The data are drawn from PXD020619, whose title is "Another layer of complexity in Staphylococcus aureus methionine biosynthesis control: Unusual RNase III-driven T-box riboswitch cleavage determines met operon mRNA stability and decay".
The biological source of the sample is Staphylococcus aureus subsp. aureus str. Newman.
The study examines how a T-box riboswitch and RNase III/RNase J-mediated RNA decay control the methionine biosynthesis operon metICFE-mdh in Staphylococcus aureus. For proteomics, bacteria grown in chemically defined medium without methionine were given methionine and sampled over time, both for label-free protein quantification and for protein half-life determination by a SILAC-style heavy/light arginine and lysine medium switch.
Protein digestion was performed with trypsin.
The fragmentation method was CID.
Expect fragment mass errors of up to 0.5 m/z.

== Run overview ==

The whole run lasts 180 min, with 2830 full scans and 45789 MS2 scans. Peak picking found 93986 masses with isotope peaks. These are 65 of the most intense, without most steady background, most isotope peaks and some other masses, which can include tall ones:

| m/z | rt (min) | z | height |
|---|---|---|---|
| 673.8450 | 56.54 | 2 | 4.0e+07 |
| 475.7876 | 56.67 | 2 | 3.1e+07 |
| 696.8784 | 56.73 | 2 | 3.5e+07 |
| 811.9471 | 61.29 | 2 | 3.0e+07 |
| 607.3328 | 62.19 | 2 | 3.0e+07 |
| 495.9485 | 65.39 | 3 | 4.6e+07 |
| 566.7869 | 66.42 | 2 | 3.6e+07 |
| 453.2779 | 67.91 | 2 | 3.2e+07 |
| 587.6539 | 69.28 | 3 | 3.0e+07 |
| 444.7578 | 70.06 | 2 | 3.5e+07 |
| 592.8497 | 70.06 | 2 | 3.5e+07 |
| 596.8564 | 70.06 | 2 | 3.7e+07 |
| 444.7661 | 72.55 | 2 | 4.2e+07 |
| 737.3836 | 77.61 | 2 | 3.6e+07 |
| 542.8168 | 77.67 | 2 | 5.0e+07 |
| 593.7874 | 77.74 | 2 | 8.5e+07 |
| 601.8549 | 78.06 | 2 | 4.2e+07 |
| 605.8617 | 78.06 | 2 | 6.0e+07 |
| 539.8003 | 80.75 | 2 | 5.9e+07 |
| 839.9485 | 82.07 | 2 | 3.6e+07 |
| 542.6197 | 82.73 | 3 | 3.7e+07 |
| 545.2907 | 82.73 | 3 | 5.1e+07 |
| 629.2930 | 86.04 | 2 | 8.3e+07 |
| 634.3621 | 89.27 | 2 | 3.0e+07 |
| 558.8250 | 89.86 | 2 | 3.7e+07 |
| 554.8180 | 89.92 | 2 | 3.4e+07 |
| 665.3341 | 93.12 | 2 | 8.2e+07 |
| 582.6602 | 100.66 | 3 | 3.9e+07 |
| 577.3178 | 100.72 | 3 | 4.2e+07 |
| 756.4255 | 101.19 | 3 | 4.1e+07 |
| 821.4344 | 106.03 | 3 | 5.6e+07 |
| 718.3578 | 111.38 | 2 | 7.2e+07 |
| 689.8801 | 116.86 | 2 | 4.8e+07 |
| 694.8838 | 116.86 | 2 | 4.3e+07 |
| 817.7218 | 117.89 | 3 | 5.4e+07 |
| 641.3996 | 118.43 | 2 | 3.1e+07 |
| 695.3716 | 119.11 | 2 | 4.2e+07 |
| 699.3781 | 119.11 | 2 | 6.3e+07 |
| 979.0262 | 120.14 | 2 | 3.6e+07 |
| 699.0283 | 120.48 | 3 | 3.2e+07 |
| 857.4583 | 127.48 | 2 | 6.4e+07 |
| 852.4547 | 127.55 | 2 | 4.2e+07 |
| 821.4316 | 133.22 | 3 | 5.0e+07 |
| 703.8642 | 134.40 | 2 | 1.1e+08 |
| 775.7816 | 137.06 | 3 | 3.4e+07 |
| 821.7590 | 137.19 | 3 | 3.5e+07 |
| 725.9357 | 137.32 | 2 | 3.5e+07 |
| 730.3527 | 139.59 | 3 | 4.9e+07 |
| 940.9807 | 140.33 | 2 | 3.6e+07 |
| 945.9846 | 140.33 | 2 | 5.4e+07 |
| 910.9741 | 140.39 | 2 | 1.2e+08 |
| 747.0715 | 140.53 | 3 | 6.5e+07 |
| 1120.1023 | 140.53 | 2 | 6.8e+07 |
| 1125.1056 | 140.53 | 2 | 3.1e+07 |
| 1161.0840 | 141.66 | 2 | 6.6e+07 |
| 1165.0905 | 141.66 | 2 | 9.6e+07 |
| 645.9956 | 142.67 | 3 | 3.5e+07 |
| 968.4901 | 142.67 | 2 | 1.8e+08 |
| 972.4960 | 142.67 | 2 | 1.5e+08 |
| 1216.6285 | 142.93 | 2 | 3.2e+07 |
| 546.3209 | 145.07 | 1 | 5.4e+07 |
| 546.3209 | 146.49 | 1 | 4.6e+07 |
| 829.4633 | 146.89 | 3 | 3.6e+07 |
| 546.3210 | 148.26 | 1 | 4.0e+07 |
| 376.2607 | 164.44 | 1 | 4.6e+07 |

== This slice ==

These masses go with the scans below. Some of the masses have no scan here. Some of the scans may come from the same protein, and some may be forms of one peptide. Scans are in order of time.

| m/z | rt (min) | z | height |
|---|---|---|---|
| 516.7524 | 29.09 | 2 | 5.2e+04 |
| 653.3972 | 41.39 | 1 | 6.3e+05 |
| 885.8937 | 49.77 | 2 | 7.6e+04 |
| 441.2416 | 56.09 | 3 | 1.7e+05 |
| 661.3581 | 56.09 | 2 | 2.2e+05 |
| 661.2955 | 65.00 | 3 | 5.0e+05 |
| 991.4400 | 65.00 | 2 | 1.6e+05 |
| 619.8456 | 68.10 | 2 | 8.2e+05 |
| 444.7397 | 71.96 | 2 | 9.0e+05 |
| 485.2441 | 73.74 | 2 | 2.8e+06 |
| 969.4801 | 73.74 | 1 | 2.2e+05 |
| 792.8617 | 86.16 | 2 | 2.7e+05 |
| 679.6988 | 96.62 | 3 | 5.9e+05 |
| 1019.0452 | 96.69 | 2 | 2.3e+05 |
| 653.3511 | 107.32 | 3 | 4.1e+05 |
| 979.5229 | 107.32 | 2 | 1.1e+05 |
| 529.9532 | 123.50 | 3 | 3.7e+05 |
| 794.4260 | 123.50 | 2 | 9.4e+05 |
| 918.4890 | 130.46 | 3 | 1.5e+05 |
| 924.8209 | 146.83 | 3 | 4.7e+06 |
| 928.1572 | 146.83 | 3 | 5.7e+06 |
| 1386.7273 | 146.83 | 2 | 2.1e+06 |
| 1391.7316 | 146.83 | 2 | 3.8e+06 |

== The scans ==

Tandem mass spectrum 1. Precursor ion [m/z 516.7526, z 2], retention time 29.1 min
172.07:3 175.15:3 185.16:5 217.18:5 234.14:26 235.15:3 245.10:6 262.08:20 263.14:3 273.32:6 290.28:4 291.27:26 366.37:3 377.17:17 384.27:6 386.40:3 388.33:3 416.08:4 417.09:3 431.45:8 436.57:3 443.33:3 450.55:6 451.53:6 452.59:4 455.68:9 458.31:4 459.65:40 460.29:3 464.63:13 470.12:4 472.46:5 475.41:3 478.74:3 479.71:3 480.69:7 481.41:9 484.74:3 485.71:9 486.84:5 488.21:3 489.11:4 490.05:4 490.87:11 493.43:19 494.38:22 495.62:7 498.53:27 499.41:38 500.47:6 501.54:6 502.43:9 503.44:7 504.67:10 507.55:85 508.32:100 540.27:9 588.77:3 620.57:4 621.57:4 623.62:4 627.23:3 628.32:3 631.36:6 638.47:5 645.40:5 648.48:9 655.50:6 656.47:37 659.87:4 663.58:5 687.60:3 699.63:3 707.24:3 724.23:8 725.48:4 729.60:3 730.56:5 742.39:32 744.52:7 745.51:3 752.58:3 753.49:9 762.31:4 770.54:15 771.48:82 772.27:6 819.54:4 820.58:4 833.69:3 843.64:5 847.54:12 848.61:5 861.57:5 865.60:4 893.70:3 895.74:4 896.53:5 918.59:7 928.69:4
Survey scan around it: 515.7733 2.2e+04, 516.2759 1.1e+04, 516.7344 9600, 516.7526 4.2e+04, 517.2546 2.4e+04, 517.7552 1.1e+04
Likeliest peptide: NFDYSDK(+8)K(+8) 99%
From: a variant or close relative of HTH-type transcriptional regulator SarZ (sarZ, Q99RP3)
Fragment annotation: a(2) (234.14) | b(2)-NH3 (245.10) | b(2) (262.08) | y(2)-H2O (273.32) | y(2) (291.27) | b(3) (377.17) | y(3)-H2O (388.33) | y(7)++ (459.65) | y(4) (493.43) | prec-H2O++ (507.55) | b(4) (540.27) | b(5) (627.23) | y(5) (656.47) | b(6) (742.39) | y(6)-H2O (753.49) | y(6) (771.48) | y(7) (918.59)

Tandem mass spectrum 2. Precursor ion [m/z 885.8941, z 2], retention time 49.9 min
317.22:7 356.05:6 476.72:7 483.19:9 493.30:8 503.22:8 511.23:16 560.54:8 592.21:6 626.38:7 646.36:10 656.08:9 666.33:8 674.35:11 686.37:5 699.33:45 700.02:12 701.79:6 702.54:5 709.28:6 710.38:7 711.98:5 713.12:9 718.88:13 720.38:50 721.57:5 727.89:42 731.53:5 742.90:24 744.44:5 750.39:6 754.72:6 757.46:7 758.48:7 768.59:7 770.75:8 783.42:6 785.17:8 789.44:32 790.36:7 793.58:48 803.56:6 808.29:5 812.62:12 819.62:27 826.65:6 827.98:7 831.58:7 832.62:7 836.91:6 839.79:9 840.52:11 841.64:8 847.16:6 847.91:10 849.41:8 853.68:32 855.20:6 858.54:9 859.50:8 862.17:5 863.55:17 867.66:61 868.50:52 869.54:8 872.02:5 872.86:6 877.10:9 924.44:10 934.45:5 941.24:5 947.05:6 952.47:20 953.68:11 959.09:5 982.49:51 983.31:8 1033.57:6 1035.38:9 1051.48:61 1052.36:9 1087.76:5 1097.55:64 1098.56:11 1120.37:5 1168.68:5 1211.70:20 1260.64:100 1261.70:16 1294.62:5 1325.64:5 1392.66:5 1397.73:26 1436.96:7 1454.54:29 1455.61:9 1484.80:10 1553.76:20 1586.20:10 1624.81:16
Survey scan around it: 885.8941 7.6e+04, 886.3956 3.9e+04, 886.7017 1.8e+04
Likeliest peptide: (cam)-GATSHYDYVC(cam)NEVAK 65%; or other 35%
From: 6,7-dimethyl-8-ribityllumazine synthase (ribH, A6QHU9), if the peptide is right
Fragment annotation: y(3) (317.22) | b(5)-H2O (493.30) | b(5) (511.23) | a(6) (646.36) | b(6) (674.35) | y(11)++ (699.33) | y(6) (720.38) | y(6) 13C (721.57) | b(12)++ (727.89) | y(12)++ (742.90) | b(7) (789.44) | b(7) 13C (790.36) | y(13)++ (793.58) | y(7) (819.62) | prec-H2O++ (877.10) | a(8) (924.44) | b(8)-H2O (934.45) | b(8) (952.47) | y(8) (982.49) | y(8) 13C (983.31) | b(9)-H2O (1033.57) | b(9) (1051.48) | b(9) 13C (1052.36) | y(9) (1097.55) | y(9) 13C (1098.56) | b(10) (1211.70) | y(10) (1260.64) | y(10) 13C (1261.70) | b(11) (1325.64) | y(11) (1397.73) | b(12) (1454.54) | b(12) 13C (1455.61) | y(12) (1484.80) | b(13) (1553.76) | b(14) (1624.81)

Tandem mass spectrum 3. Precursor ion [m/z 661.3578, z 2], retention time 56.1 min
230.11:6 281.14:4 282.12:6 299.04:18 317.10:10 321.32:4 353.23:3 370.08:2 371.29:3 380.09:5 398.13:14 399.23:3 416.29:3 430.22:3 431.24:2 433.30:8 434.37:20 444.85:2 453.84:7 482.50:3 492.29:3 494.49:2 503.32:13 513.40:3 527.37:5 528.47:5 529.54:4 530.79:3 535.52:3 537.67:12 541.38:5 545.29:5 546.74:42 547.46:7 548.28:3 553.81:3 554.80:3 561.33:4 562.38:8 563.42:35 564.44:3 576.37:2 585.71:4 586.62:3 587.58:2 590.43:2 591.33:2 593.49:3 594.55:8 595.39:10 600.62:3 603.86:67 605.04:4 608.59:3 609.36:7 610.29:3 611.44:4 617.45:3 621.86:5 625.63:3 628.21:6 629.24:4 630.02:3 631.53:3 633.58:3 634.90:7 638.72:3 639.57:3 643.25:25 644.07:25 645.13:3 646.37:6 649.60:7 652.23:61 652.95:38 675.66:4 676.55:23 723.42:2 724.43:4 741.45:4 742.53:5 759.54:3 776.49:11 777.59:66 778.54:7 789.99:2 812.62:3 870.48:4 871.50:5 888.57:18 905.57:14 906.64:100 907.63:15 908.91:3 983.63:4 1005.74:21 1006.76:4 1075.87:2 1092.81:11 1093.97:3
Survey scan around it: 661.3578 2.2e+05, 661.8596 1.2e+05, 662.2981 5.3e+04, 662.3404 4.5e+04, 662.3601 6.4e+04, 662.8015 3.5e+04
Likeliest peptide: DNSVETIELK(+8)R(+10) 99%
From: Accessory gene regulator protein A (agrA, P0A0I7)
Fragment annotation: b(2) (230.11) | b(3)-H2O (299.04) | b(3) (317.10) | y(2) (321.32) | b(4)-H2O (398.13) | b(4) (416.29) | y(3) (434.37) | y(8)++ (503.32) | b(5)-H2O (527.37) | b(5) (545.29) | y(9)++ (546.74) | y(4) (563.42) | y(4) 13C (564.44) | y(10)++ (603.86) | b(6) (646.37) | prec-H2O++ (652.23) | y(5) (676.55) | b(7)-H2O (741.45) | y(6) (777.59) | y(6) 13C (778.54) | b(8)-H2O (870.48) | b(8)-NH3 (871.50) | b(8) or y(7)-H2O (888.57) | y(7) (906.64) | y(7) 13C (907.63) | b(9)-H2O (983.63) | y(8) (1005.74) | y(8) 13C (1006.76) | y(9) (1092.81) | y(9) 13C (1093.97)

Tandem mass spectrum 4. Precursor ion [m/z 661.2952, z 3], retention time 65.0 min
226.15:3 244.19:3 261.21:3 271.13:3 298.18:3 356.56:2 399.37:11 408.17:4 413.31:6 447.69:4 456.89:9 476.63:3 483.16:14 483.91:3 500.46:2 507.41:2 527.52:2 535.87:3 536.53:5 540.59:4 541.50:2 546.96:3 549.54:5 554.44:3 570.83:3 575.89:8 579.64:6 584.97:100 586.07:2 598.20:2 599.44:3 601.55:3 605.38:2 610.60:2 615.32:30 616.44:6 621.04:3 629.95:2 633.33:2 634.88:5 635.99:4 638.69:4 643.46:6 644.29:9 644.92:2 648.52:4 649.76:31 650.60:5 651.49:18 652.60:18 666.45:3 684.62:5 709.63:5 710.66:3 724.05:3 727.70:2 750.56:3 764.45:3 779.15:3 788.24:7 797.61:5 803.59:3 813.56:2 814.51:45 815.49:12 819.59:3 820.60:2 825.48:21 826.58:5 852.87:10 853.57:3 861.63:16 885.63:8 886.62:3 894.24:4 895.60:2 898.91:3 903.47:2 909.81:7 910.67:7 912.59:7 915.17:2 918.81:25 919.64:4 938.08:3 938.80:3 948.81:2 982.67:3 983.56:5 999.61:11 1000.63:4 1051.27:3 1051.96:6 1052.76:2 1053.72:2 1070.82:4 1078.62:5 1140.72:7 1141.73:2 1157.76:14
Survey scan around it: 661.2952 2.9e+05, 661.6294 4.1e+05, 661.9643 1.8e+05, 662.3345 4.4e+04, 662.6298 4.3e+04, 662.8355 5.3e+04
Likeliest peptide: HSETC(cam)PISANAYDQFNK 99%
From: Uncharacterized protein (NWMN_0710, A0A0H3K7K9)
Fragment annotation: y(2) (261.21) | b(8)++ (456.89) | y(9)++ (535.87) | b(11)-H2O++ (575.89) | b(11)++ (584.97) | b(5) (615.32) | b(5) 13C (616.44) | y(5) (651.49) | b(12)++ (666.45) | y(13)++ (764.45) | y(6) (814.51) | y(6) 13C (815.49) | b(7) (825.48) | b(7) 13C (826.58) | b(15)++ (861.63) | y(7) (885.63) | y(7) 13C (886.62) | b(8) (912.59) | b(16)++ (918.81) | b(9) (983.56) | y(8) (999.61) | y(8) 13C (1000.63) | y(10) (1157.76)

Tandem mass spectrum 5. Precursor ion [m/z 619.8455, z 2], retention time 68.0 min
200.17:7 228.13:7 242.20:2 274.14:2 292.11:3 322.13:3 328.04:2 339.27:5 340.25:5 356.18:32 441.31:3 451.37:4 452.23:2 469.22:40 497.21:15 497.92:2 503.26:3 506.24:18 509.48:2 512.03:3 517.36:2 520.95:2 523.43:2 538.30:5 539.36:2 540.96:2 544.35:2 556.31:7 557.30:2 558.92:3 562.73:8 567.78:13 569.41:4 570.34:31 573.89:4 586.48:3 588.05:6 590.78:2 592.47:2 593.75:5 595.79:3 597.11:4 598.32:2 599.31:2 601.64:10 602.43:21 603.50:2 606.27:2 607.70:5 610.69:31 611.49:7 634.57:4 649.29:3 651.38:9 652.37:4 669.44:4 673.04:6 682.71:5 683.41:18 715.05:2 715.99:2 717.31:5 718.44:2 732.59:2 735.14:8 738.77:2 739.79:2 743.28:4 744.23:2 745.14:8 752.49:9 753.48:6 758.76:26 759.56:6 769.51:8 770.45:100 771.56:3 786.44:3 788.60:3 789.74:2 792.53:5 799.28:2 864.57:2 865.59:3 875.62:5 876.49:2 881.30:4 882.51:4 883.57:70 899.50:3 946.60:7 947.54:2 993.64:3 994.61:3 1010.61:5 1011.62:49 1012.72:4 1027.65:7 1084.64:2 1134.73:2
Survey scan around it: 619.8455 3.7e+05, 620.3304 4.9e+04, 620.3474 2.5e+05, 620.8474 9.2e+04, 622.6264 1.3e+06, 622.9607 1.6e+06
Likeliest peptide: NLQISLTEQGK(+8) 99%
From: HTH-type transcriptional regulator SarZ (sarZ, Q99RP3)
Fragment annotation: a(2) (200.17) | b(2) (228.13) | b(3)-NH3 (339.27) | y(3) (340.25) | b(3) (356.18) | a(4) (441.31) | y(4) (469.22) | y(9)-H2O++ (497.21) | y(9)++ (506.24) | b(5)-H2O (538.30) | b(5) (556.31) | b(5) 13C (557.30) | y(10)++ (562.73) | y(5) (570.34) | prec-H2O++ (610.69) | b(6)-H2O (651.38) | b(6) (669.44) | y(6) (683.41) | b(7)-H2O (752.49) | y(7) (770.45) | y(7) 13C (771.56) | y(8)-H2O (865.59) | y(8) (883.57) | b(8) (899.50) | y(9)-H2O (993.64) | b(9)-NH3 (1010.61) | y(9) (1011.62) | y(9) 13C (1012.72) | b(9) (1027.65) | b(10) (1084.64)

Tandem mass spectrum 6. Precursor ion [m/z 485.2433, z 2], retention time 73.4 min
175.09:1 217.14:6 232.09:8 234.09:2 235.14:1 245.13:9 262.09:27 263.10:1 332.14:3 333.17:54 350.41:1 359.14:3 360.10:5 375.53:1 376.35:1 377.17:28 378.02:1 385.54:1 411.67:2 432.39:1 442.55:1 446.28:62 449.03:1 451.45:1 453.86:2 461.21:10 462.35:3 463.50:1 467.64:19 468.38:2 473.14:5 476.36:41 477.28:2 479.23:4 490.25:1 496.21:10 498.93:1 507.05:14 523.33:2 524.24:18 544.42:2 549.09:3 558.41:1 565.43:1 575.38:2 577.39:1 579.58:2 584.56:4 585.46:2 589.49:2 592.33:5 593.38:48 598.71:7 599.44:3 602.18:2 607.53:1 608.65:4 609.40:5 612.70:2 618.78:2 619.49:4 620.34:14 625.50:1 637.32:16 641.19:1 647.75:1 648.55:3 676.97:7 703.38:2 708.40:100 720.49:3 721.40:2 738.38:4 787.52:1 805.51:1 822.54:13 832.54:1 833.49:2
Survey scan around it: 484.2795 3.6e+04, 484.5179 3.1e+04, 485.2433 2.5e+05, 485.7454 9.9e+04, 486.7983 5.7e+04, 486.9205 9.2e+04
Likeliest peptide: FNDFITGR 99%
From: 6,7-dimethyl-8-ribityllumazine synthase (ribH, A6QHU9)
Fragment annotation: y(2) (232.09) | a(2) (234.09) | b(2)-NH3 (245.13) | b(2) (262.09) | y(3) (333.17) | b(3)-H2O (359.14) | b(3)-NH3 (360.10) | b(3) (377.17) | b(3) 13C (378.02) | y(4) (446.28) | prec-H2O++ (476.36) | a(4) (496.21) | b(4) (524.24) | y(5) (593.38) | a(5) (609.40) | b(5)-NH3 (620.34) | b(5) (637.32) | y(6) (708.40) | b(6)-H2O (720.49) | b(6) (738.38) | y(7) (822.54)

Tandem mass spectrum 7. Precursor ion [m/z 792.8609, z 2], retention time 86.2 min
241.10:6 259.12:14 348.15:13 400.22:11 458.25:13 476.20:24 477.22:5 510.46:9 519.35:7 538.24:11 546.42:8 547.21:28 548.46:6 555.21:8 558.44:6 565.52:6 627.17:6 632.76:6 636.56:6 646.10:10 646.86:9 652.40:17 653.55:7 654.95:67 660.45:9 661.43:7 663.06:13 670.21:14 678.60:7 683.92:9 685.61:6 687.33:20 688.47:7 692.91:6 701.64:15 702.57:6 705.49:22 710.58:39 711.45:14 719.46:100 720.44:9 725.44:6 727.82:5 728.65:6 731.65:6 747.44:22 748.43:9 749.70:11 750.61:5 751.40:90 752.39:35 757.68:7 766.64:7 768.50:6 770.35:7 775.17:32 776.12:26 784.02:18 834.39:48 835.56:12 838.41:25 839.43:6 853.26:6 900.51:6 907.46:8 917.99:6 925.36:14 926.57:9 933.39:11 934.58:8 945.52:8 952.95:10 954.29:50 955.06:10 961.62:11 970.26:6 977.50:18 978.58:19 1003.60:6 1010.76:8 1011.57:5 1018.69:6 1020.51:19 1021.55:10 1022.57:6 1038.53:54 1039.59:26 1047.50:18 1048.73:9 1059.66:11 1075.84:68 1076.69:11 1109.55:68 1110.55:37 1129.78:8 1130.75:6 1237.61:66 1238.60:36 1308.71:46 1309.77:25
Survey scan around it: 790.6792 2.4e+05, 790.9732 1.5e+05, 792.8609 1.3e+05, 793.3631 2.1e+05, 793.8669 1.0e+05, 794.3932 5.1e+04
Likeliest peptide: DHGDINVSSLAQAEE 99%
From: Uncharacterized protein (NWMN_0710, A0A0H3K7K9)
Fragment annotation: y(2)-H2O (259.12) | y(3) (348.15) | y(4)-H2O (458.25) | y(4) (476.20) | y(4) 13C (477.22) | b(5) (538.24) | y(5) (547.21) | b(6) (652.40) | b(6) 13C (653.55) | b(13)++ (654.95) | y(6) (660.45) | b(14)++ (719.46) | y(7) (747.44) | y(7) 13C (748.43) | b(7) (751.40) | b(7) 13C (752.39) | prec-H2O++ (784.02) | y(8) (834.39) | y(8) 13C (835.56) | b(8) (838.41) | b(8) 13C (839.43) | b(9)-H2O (907.46) | b(9) (925.36) | y(9) (933.39) | y(9) 13C (934.58) | b(10)-H2O (1020.51) | b(10)-H2O 13C (1021.55) | b(10) (1038.53) | b(10) 13C (1039.59) | y(10) (1047.50) | b(11) (1109.55) | b(11) 13C (1110.55) | b(12) (1237.61) | b(12) 13C (1238.60) | b(13) (1308.71) | b(13) 13C (1309.77)

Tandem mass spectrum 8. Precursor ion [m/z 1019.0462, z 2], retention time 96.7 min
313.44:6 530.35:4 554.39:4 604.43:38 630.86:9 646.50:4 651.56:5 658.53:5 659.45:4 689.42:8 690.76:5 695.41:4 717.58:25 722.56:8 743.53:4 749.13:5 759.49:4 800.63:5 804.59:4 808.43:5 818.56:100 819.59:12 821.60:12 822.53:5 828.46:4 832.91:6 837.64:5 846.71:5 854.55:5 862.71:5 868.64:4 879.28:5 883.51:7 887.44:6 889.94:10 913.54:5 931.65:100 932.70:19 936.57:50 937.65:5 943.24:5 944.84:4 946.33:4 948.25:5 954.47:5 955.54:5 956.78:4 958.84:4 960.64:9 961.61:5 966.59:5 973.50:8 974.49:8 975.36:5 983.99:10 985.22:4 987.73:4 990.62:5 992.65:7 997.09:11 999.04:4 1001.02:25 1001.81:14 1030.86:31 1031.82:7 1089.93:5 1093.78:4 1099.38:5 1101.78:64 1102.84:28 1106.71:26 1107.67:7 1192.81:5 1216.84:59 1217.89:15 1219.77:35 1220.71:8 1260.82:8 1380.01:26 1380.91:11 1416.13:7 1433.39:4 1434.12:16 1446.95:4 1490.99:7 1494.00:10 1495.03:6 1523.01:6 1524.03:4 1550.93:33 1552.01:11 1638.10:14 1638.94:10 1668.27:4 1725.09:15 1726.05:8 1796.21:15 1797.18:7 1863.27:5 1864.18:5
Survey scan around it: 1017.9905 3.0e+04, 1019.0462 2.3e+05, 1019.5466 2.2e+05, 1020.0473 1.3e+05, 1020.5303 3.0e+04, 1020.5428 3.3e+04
Likeliest peptide: KLASSGNYDAVITLGC(cam)VIR 99%
From: 6,7-dimethyl-8-ribityllumazine synthase (ribH, A6QHU9)
Fragment annotation: b(3) (313.44) | y(4)-NH3 (530.35) | y(5) (604.43) | b(7) (658.53) | y(6) (717.58) | y(7)-H2O (800.63) | b(8)-NH3 (804.59) | y(7) (818.56) | b(8) (821.60) | b(8) 13C (822.53) | y(8) (931.65) | y(8) 13C (932.70) | b(9) (936.57) | b(9) 13C (937.65) | b(10)-NH3 (990.62) | y(9) (1030.86) | y(9) 13C (1031.82) | y(10) (1101.78) | y(10) 13C (1102.84) | b(11) (1106.71) | b(11) 13C (1107.67) | y(11) (1216.84) | y(11) 13C (1217.89) | b(12) (1219.77) | b(12) 13C (1220.71) | y(12) (1380.01) | y(12) 13C (1380.91) | b(15) (1490.99) | y(13) (1494.00) | y(13) 13C (1495.03) | y(14) (1550.93) | y(14) 13C (1552.01) | y(15) (1638.10) | y(15) 13C (1638.94) | y(16) (1725.09) | y(16) 13C (1726.05) | y(17) (1796.21) | y(17) 13C (1797.18) | b(18) (1863.27) | b(18) 13C (1864.18)

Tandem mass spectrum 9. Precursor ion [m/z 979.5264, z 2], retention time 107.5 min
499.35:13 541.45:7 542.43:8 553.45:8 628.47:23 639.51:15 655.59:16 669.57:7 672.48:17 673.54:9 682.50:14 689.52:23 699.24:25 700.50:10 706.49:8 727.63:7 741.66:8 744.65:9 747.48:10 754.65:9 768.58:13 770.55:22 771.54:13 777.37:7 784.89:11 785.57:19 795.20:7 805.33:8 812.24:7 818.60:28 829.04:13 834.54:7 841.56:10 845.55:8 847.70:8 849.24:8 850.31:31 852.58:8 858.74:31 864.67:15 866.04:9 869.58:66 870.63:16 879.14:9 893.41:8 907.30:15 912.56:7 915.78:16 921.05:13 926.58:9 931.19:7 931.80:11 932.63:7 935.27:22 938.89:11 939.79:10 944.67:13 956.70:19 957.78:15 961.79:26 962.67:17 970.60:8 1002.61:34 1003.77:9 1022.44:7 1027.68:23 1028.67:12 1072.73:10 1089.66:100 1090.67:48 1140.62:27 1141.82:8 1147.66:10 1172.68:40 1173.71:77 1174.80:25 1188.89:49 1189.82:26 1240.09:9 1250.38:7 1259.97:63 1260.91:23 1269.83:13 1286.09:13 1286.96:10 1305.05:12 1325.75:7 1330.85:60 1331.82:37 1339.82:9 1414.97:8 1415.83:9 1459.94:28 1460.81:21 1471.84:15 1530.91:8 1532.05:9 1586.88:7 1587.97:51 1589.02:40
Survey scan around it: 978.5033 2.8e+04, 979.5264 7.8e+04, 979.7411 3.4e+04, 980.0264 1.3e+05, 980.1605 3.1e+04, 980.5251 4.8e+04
Likeliest peptide: AGNKGAEAAVSAIEMANLLK 99%
From: 6,7-dimethyl-8-ribityllumazine synthase (ribH, A6QHU9)
Fragment annotation: b(6) (499.35) | y(5)-NH3 (541.45) | b(7) (628.47) | y(6)-NH3 (672.48) | y(6)-NH3 13C (673.54) | b(8)-NH3 (682.50) | y(6) (689.52) | b(9) (770.55) | b(9) 13C (771.54) | y(7) (818.60) | b(18)++ (850.31) | b(10)-NH3 (852.58) | y(17)++ (858.74) | b(10) (869.58) | b(10) 13C (870.63) | y(18)++ (915.78) | b(11) (956.70) | b(11) 13C (957.78) | prec-H2O++ (970.60) | y(9) (1002.61) | y(9) 13C (1003.77) | b(12) (1027.68) | b(12) 13C (1028.67) | y(10)-NH3 (1072.73) | y(10) (1089.66) | y(10) 13C (1090.67) | b(13) (1140.62) | b(13) 13C (1141.82) | y(11) (1188.89) | y(11) 13C (1189.82) | y(12) (1259.97) | y(12) 13C (1260.91) | b(14) (1269.83) | y(13) (1330.85) | y(13) 13C (1331.82) | y(14) (1459.94) | y(14) 13C (1460.81) | b(16) (1471.84) | y(15) (1530.91) | y(15) 13C (1532.05) | y(16) (1587.97) | y(16) 13C (1589.02)

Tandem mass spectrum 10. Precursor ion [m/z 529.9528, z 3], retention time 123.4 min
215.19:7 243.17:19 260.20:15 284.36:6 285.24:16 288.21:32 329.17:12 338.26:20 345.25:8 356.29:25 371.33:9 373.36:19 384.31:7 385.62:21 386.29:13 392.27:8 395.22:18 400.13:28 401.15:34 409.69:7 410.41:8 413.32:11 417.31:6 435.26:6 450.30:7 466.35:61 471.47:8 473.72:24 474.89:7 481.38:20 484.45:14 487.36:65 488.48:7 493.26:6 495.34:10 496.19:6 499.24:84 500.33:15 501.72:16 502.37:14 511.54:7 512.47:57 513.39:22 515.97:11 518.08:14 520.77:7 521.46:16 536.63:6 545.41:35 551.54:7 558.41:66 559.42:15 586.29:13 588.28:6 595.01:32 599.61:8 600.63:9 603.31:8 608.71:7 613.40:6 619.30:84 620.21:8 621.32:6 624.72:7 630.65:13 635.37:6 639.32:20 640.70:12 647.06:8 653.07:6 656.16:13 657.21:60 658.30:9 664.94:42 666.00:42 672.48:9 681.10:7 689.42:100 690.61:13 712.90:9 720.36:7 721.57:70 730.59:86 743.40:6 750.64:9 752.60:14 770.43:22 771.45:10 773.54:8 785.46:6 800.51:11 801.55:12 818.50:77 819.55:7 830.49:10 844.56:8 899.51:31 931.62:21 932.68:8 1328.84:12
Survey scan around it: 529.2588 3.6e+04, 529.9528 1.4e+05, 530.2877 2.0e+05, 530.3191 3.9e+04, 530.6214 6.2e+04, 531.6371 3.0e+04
Compared with scan 9, the neutral mass is about 370.20 Da lighter. Shared peaks include that scan's y(6) and y(7). Moved by the same mass: that scan's b(9) to 400.13 (b(5) here), b(10) to 499.24 (b(6) here), b(11) to 586.29 (b(7) here), b(13) to 770.43 (b(9) here), b(14) to 899.51 (b(10) here).
Likeliest peptide: GAEAAVSAIEMANLLK 99%
From: 6,7-dimethyl-8-ribityllumazine synthase (ribH, A6QHU9)
Fragment annotation: y(2)-NH3 (243.17) | y(2) (260.20) | b(4) (329.17) | y(6)++ (345.25) | y(3)-NH3 (356.29) | y(3) (373.36) | b(9)++ (385.62) | b(5) (400.13) | y(7)++ (409.69) | b(10)++ (450.30) | y(8)++ (466.35) | y(4) (487.36) | y(4) 13C (488.48) | b(6) (499.24) | b(6) 13C (500.33) | y(9)++ (501.72) | b(11)++ (515.97) | y(10)++ (545.41) | b(12)++ (551.54) | y(5) (558.41) | y(5) 13C (559.42) | b(7) (586.29) | y(11)++ (595.01) | y(12)++ (630.65) | b(8)-H2O (639.32) | b(14)++ (664.94) | y(13)++ (666.00) | y(6) (689.42) | y(6) 13C (690.61) | b(15)++ (721.57) | y(14)++ (730.59) | b(9) (770.43) | b(9) 13C (771.45) | y(7)-H2O (800.51) | y(7) (818.50) | y(7) 13C (819.55) | b(10) (899.51) | y(8) (931.62) | y(8) 13C (932.68)

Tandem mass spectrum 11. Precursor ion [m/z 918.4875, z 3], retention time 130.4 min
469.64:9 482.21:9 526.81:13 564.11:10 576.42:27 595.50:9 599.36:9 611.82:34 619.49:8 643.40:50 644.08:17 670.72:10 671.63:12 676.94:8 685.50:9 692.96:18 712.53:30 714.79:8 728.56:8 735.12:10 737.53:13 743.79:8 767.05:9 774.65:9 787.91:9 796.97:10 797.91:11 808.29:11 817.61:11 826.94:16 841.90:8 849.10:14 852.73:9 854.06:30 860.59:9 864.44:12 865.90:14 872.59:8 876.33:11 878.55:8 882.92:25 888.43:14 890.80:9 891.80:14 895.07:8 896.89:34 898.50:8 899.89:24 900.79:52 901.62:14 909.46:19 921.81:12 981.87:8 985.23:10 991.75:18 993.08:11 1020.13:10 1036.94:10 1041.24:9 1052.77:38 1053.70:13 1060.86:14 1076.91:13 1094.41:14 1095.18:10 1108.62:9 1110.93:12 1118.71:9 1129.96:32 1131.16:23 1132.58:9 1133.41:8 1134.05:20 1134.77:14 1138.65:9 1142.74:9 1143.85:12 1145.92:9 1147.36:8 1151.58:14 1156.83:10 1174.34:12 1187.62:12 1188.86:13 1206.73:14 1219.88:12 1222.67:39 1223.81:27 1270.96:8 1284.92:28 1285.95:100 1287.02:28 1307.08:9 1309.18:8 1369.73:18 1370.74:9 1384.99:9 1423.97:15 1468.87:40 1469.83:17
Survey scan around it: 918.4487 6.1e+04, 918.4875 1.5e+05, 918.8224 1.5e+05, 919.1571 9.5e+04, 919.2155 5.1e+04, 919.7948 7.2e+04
Likeliest peptide: HDVNEDNIDVAFVPGAFEIPLVAK(+8)K(+8) 99%
From: 6,7-dimethyl-8-ribityllumazine synthase (ribH, A6QHU9)
Fragment annotation: b(9)++ (526.81) | b(10)++ (576.42) | b(11)++ (611.82) | y(12)++ (643.40) | y(6) (671.63) | b(12)++ (685.50) | b(13)++ (735.12) | y(17)++ or a(8) (909.46) | y(9) (1060.86) | b(21)++ (1147.36) | b(10) (1151.58) | y(11) (1188.86) | b(11) (1222.67) | b(11) 13C (1223.81) | y(12) (1285.95) | y(12) 13C (1287.02) | b(12) (1369.73) | b(12) 13C (1370.74) | y(13) (1384.99) | b(13) (1468.87) | b(13) 13C (1469.83)

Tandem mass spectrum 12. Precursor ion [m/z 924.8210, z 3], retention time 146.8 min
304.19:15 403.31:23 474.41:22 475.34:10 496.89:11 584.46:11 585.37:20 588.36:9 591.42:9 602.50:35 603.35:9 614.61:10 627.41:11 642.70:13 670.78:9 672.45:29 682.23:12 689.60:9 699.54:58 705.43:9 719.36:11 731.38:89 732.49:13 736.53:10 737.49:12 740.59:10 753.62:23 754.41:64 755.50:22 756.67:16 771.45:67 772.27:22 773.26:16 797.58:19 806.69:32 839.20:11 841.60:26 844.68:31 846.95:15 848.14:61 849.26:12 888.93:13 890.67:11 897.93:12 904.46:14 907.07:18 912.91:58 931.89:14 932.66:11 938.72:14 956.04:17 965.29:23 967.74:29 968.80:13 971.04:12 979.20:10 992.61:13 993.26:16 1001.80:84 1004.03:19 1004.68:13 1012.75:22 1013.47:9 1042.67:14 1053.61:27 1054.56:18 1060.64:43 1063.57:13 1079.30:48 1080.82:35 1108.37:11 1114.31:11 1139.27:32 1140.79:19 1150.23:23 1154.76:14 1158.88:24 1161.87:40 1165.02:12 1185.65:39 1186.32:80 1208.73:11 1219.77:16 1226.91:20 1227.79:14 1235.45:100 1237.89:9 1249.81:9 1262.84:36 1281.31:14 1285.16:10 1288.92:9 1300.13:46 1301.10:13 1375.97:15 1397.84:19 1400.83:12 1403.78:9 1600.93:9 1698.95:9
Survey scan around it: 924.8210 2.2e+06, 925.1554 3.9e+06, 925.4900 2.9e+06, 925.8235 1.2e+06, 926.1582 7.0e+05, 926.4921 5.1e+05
Likeliest peptide: VNDQTNVPVIFGILTTESIEQAVER 99%
From: 6,7-dimethyl-8-ribityllumazine synthase (ribH, A6QHU9)
Fragment annotation: y(2) (304.19) | y(3) (403.31) | y(4) (474.41) | y(5)-H2O (584.46) | y(5) (602.50) | y(5) 13C (603.35) | b(6) (672.45) | b(13)++ (699.54) | y(6) (731.38) | y(6) 13C (732.49) | b(7)-H2O (753.62) | b(7) (771.45) | b(7) 13C (772.27) | b(15)++ (806.69) | y(7) (844.68) | b(16)-H2O++ (848.14) | b(17)-H2O++ (912.91) | b(18)++ (965.29) | b(9) (967.74) | b(9) 13C (968.80) | y(18)++ (1001.80) | y(9) (1060.64) | b(10) (1080.82) | y(20)++ (1108.37) | y(21)++ (1158.88) | y(10) (1161.87) | b(22)++ (1185.65) | b(23)++ (1235.45) | y(11) (1262.84) | b(24)++ (1300.13) | y(12) (1375.97) | b(13) (1397.84)

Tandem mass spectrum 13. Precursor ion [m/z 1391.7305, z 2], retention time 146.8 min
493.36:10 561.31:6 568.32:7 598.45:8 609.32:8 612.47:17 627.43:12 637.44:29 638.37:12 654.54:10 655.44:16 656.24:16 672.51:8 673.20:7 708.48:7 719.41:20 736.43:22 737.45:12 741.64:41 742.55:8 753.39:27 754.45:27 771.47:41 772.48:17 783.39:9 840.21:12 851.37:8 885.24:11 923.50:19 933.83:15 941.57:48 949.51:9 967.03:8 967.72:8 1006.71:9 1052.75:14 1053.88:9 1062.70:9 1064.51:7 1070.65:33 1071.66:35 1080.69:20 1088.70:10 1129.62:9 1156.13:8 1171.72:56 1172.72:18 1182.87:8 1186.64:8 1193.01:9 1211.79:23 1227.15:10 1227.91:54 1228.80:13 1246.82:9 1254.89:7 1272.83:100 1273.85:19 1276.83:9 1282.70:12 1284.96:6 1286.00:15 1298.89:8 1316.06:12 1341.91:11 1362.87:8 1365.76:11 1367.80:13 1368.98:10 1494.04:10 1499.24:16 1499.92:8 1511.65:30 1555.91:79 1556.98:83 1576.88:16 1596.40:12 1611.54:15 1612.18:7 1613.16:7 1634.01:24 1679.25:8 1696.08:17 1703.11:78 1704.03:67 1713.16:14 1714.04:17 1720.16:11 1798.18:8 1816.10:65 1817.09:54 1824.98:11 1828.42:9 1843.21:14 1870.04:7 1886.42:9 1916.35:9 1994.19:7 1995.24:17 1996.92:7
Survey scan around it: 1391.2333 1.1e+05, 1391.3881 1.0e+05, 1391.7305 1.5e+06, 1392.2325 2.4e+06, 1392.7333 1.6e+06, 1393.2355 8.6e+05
Against scan 12, the neutral mass is about 10.01 Da heavier. Recurring here: scan 12's b(6), b(7), b(9) and b(10). Shifted by that mass: that scan's y(5) to 612.47, y(6) to 741.64, y(9) to 1070.65, y(10) to 1171.72, y(11) to 1272.83.
Likeliest peptide: VNDQTNVPVIFGILTTESIEQAVER(+10) 99%
From: 6,7-dimethyl-8-ribityllumazine synthase (ribH, A6QHU9)
Fragment annotation: y(5) (612.47) | b(6)-NH3 (655.44) | b(6) (672.51) | y(6) (741.64) | y(6) 13C (742.55) | b(7)-H2O (753.39) | b(7) (771.47) | b(7) 13C (772.48) | y(8) (941.57) | b(9)-H2O (949.51) | b(9) (967.72) | y(18)++ (1006.71) | b(10)-H2O (1062.70) | y(9) (1070.65) | b(10) (1080.69) | y(10) (1171.72) | y(10) 13C (1172.72) | y(22)++ (1227.91) | y(11)-H2O (1254.89) | y(11) (1272.83) | y(11) 13C (1273.85) | b(12) (1284.96) | y(12)-H2O (1367.80) | y(12)-H2O 13C (1368.98) | y(14) (1555.91) | y(14) 13C (1556.98) | b(15) (1612.18) | b(15) 13C (1613.16) | b(16)-NH3 (1696.08) | y(15) (1703.11) | y(15) 13C (1704.03) | b(16) (1713.16) | b(16) 13C (1714.04) | y(16) (1816.10) | y(16) 13C (1817.09) | b(17)-NH3 (1824.98) | y(18)-H2O (1994.19) | y(18)-NH3 (1995.24)

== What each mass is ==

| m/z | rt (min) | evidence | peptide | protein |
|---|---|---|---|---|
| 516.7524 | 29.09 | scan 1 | NFDYSDK(+8)K(+8) | a variant or close relative of sarZ |
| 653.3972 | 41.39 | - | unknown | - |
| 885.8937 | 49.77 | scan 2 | (cam)-GATSHYDYVC(cam)NEVAK (uncertain) | ribH, if the peptide is right |
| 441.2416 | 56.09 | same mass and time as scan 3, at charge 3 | DNSVETIELK(+8)R(+10) | agrA |
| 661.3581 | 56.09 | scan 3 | DNSVETIELK(+8)R(+10) | agrA |
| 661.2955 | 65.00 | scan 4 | HSETC(cam)PISANAYDQFNK | Uncharacterized protein (A0A0H3K7K9) |
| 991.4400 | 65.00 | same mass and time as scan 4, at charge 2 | HSETC(cam)PISANAYDQFNK | Uncharacterized protein (A0A0H3K7K9) |
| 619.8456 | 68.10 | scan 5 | NLQISLTEQGK(+8) | sarZ |
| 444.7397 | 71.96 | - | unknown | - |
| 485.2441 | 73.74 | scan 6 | FNDFITGR | ribH |
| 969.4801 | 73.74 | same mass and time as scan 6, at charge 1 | FNDFITGR | ribH |
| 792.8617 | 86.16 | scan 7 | DHGDINVSSLAQAEE | Uncharacterized protein (A0A0H3K7K9) |
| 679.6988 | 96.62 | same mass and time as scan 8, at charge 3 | KLASSGNYDAVITLGC(cam)VIR | ribH |
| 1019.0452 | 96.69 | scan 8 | KLASSGNYDAVITLGC(cam)VIR | ribH |
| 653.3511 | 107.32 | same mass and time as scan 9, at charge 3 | AGNKGAEAAVSAIEMANLLK | ribH |
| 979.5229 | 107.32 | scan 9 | AGNKGAEAAVSAIEMANLLK | ribH |
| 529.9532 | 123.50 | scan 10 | GAEAAVSAIEMANLLK | ribH |
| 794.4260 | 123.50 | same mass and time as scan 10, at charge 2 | GAEAAVSAIEMANLLK | ribH |
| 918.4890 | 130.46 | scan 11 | HDVNEDNIDVAFVPGAFEIPLVAK(+8)K(+8) | ribH |
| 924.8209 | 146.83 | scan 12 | VNDQTNVPVIFGILTTESIEQAVER | ribH |
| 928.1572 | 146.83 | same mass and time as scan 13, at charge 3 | VNDQTNVPVIFGILTTESIEQAVER(+10) | ribH |
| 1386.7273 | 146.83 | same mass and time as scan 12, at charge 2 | VNDQTNVPVIFGILTTESIEQAVER | ribH |
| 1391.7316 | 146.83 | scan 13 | VNDQTNVPVIFGILTTESIEQAVER(+10) | ribH |

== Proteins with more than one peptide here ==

- Scans 1 and 5: 2 peptides of HTH-type transcriptional regulator SarZ (sarZ, Q99RP3) or of its close relatives.
- Scans 4 and 7: 2 peptides of Uncharacterized protein (NWMN_0710, A0A0H3K7K9). These scans cover residues 26-42 and 92-106 of its 106 residues.
- Scans 6, 8, 9, 10, 11, 12 and 13: 6 peptides of 6,7-dimethyl-8-ribityllumazine synthase (ribH, A6QHU9). These scans cover residues 21-28, 40-82, 102-126 and 131-150 of its 154 residues. Scan 2 may belong here too.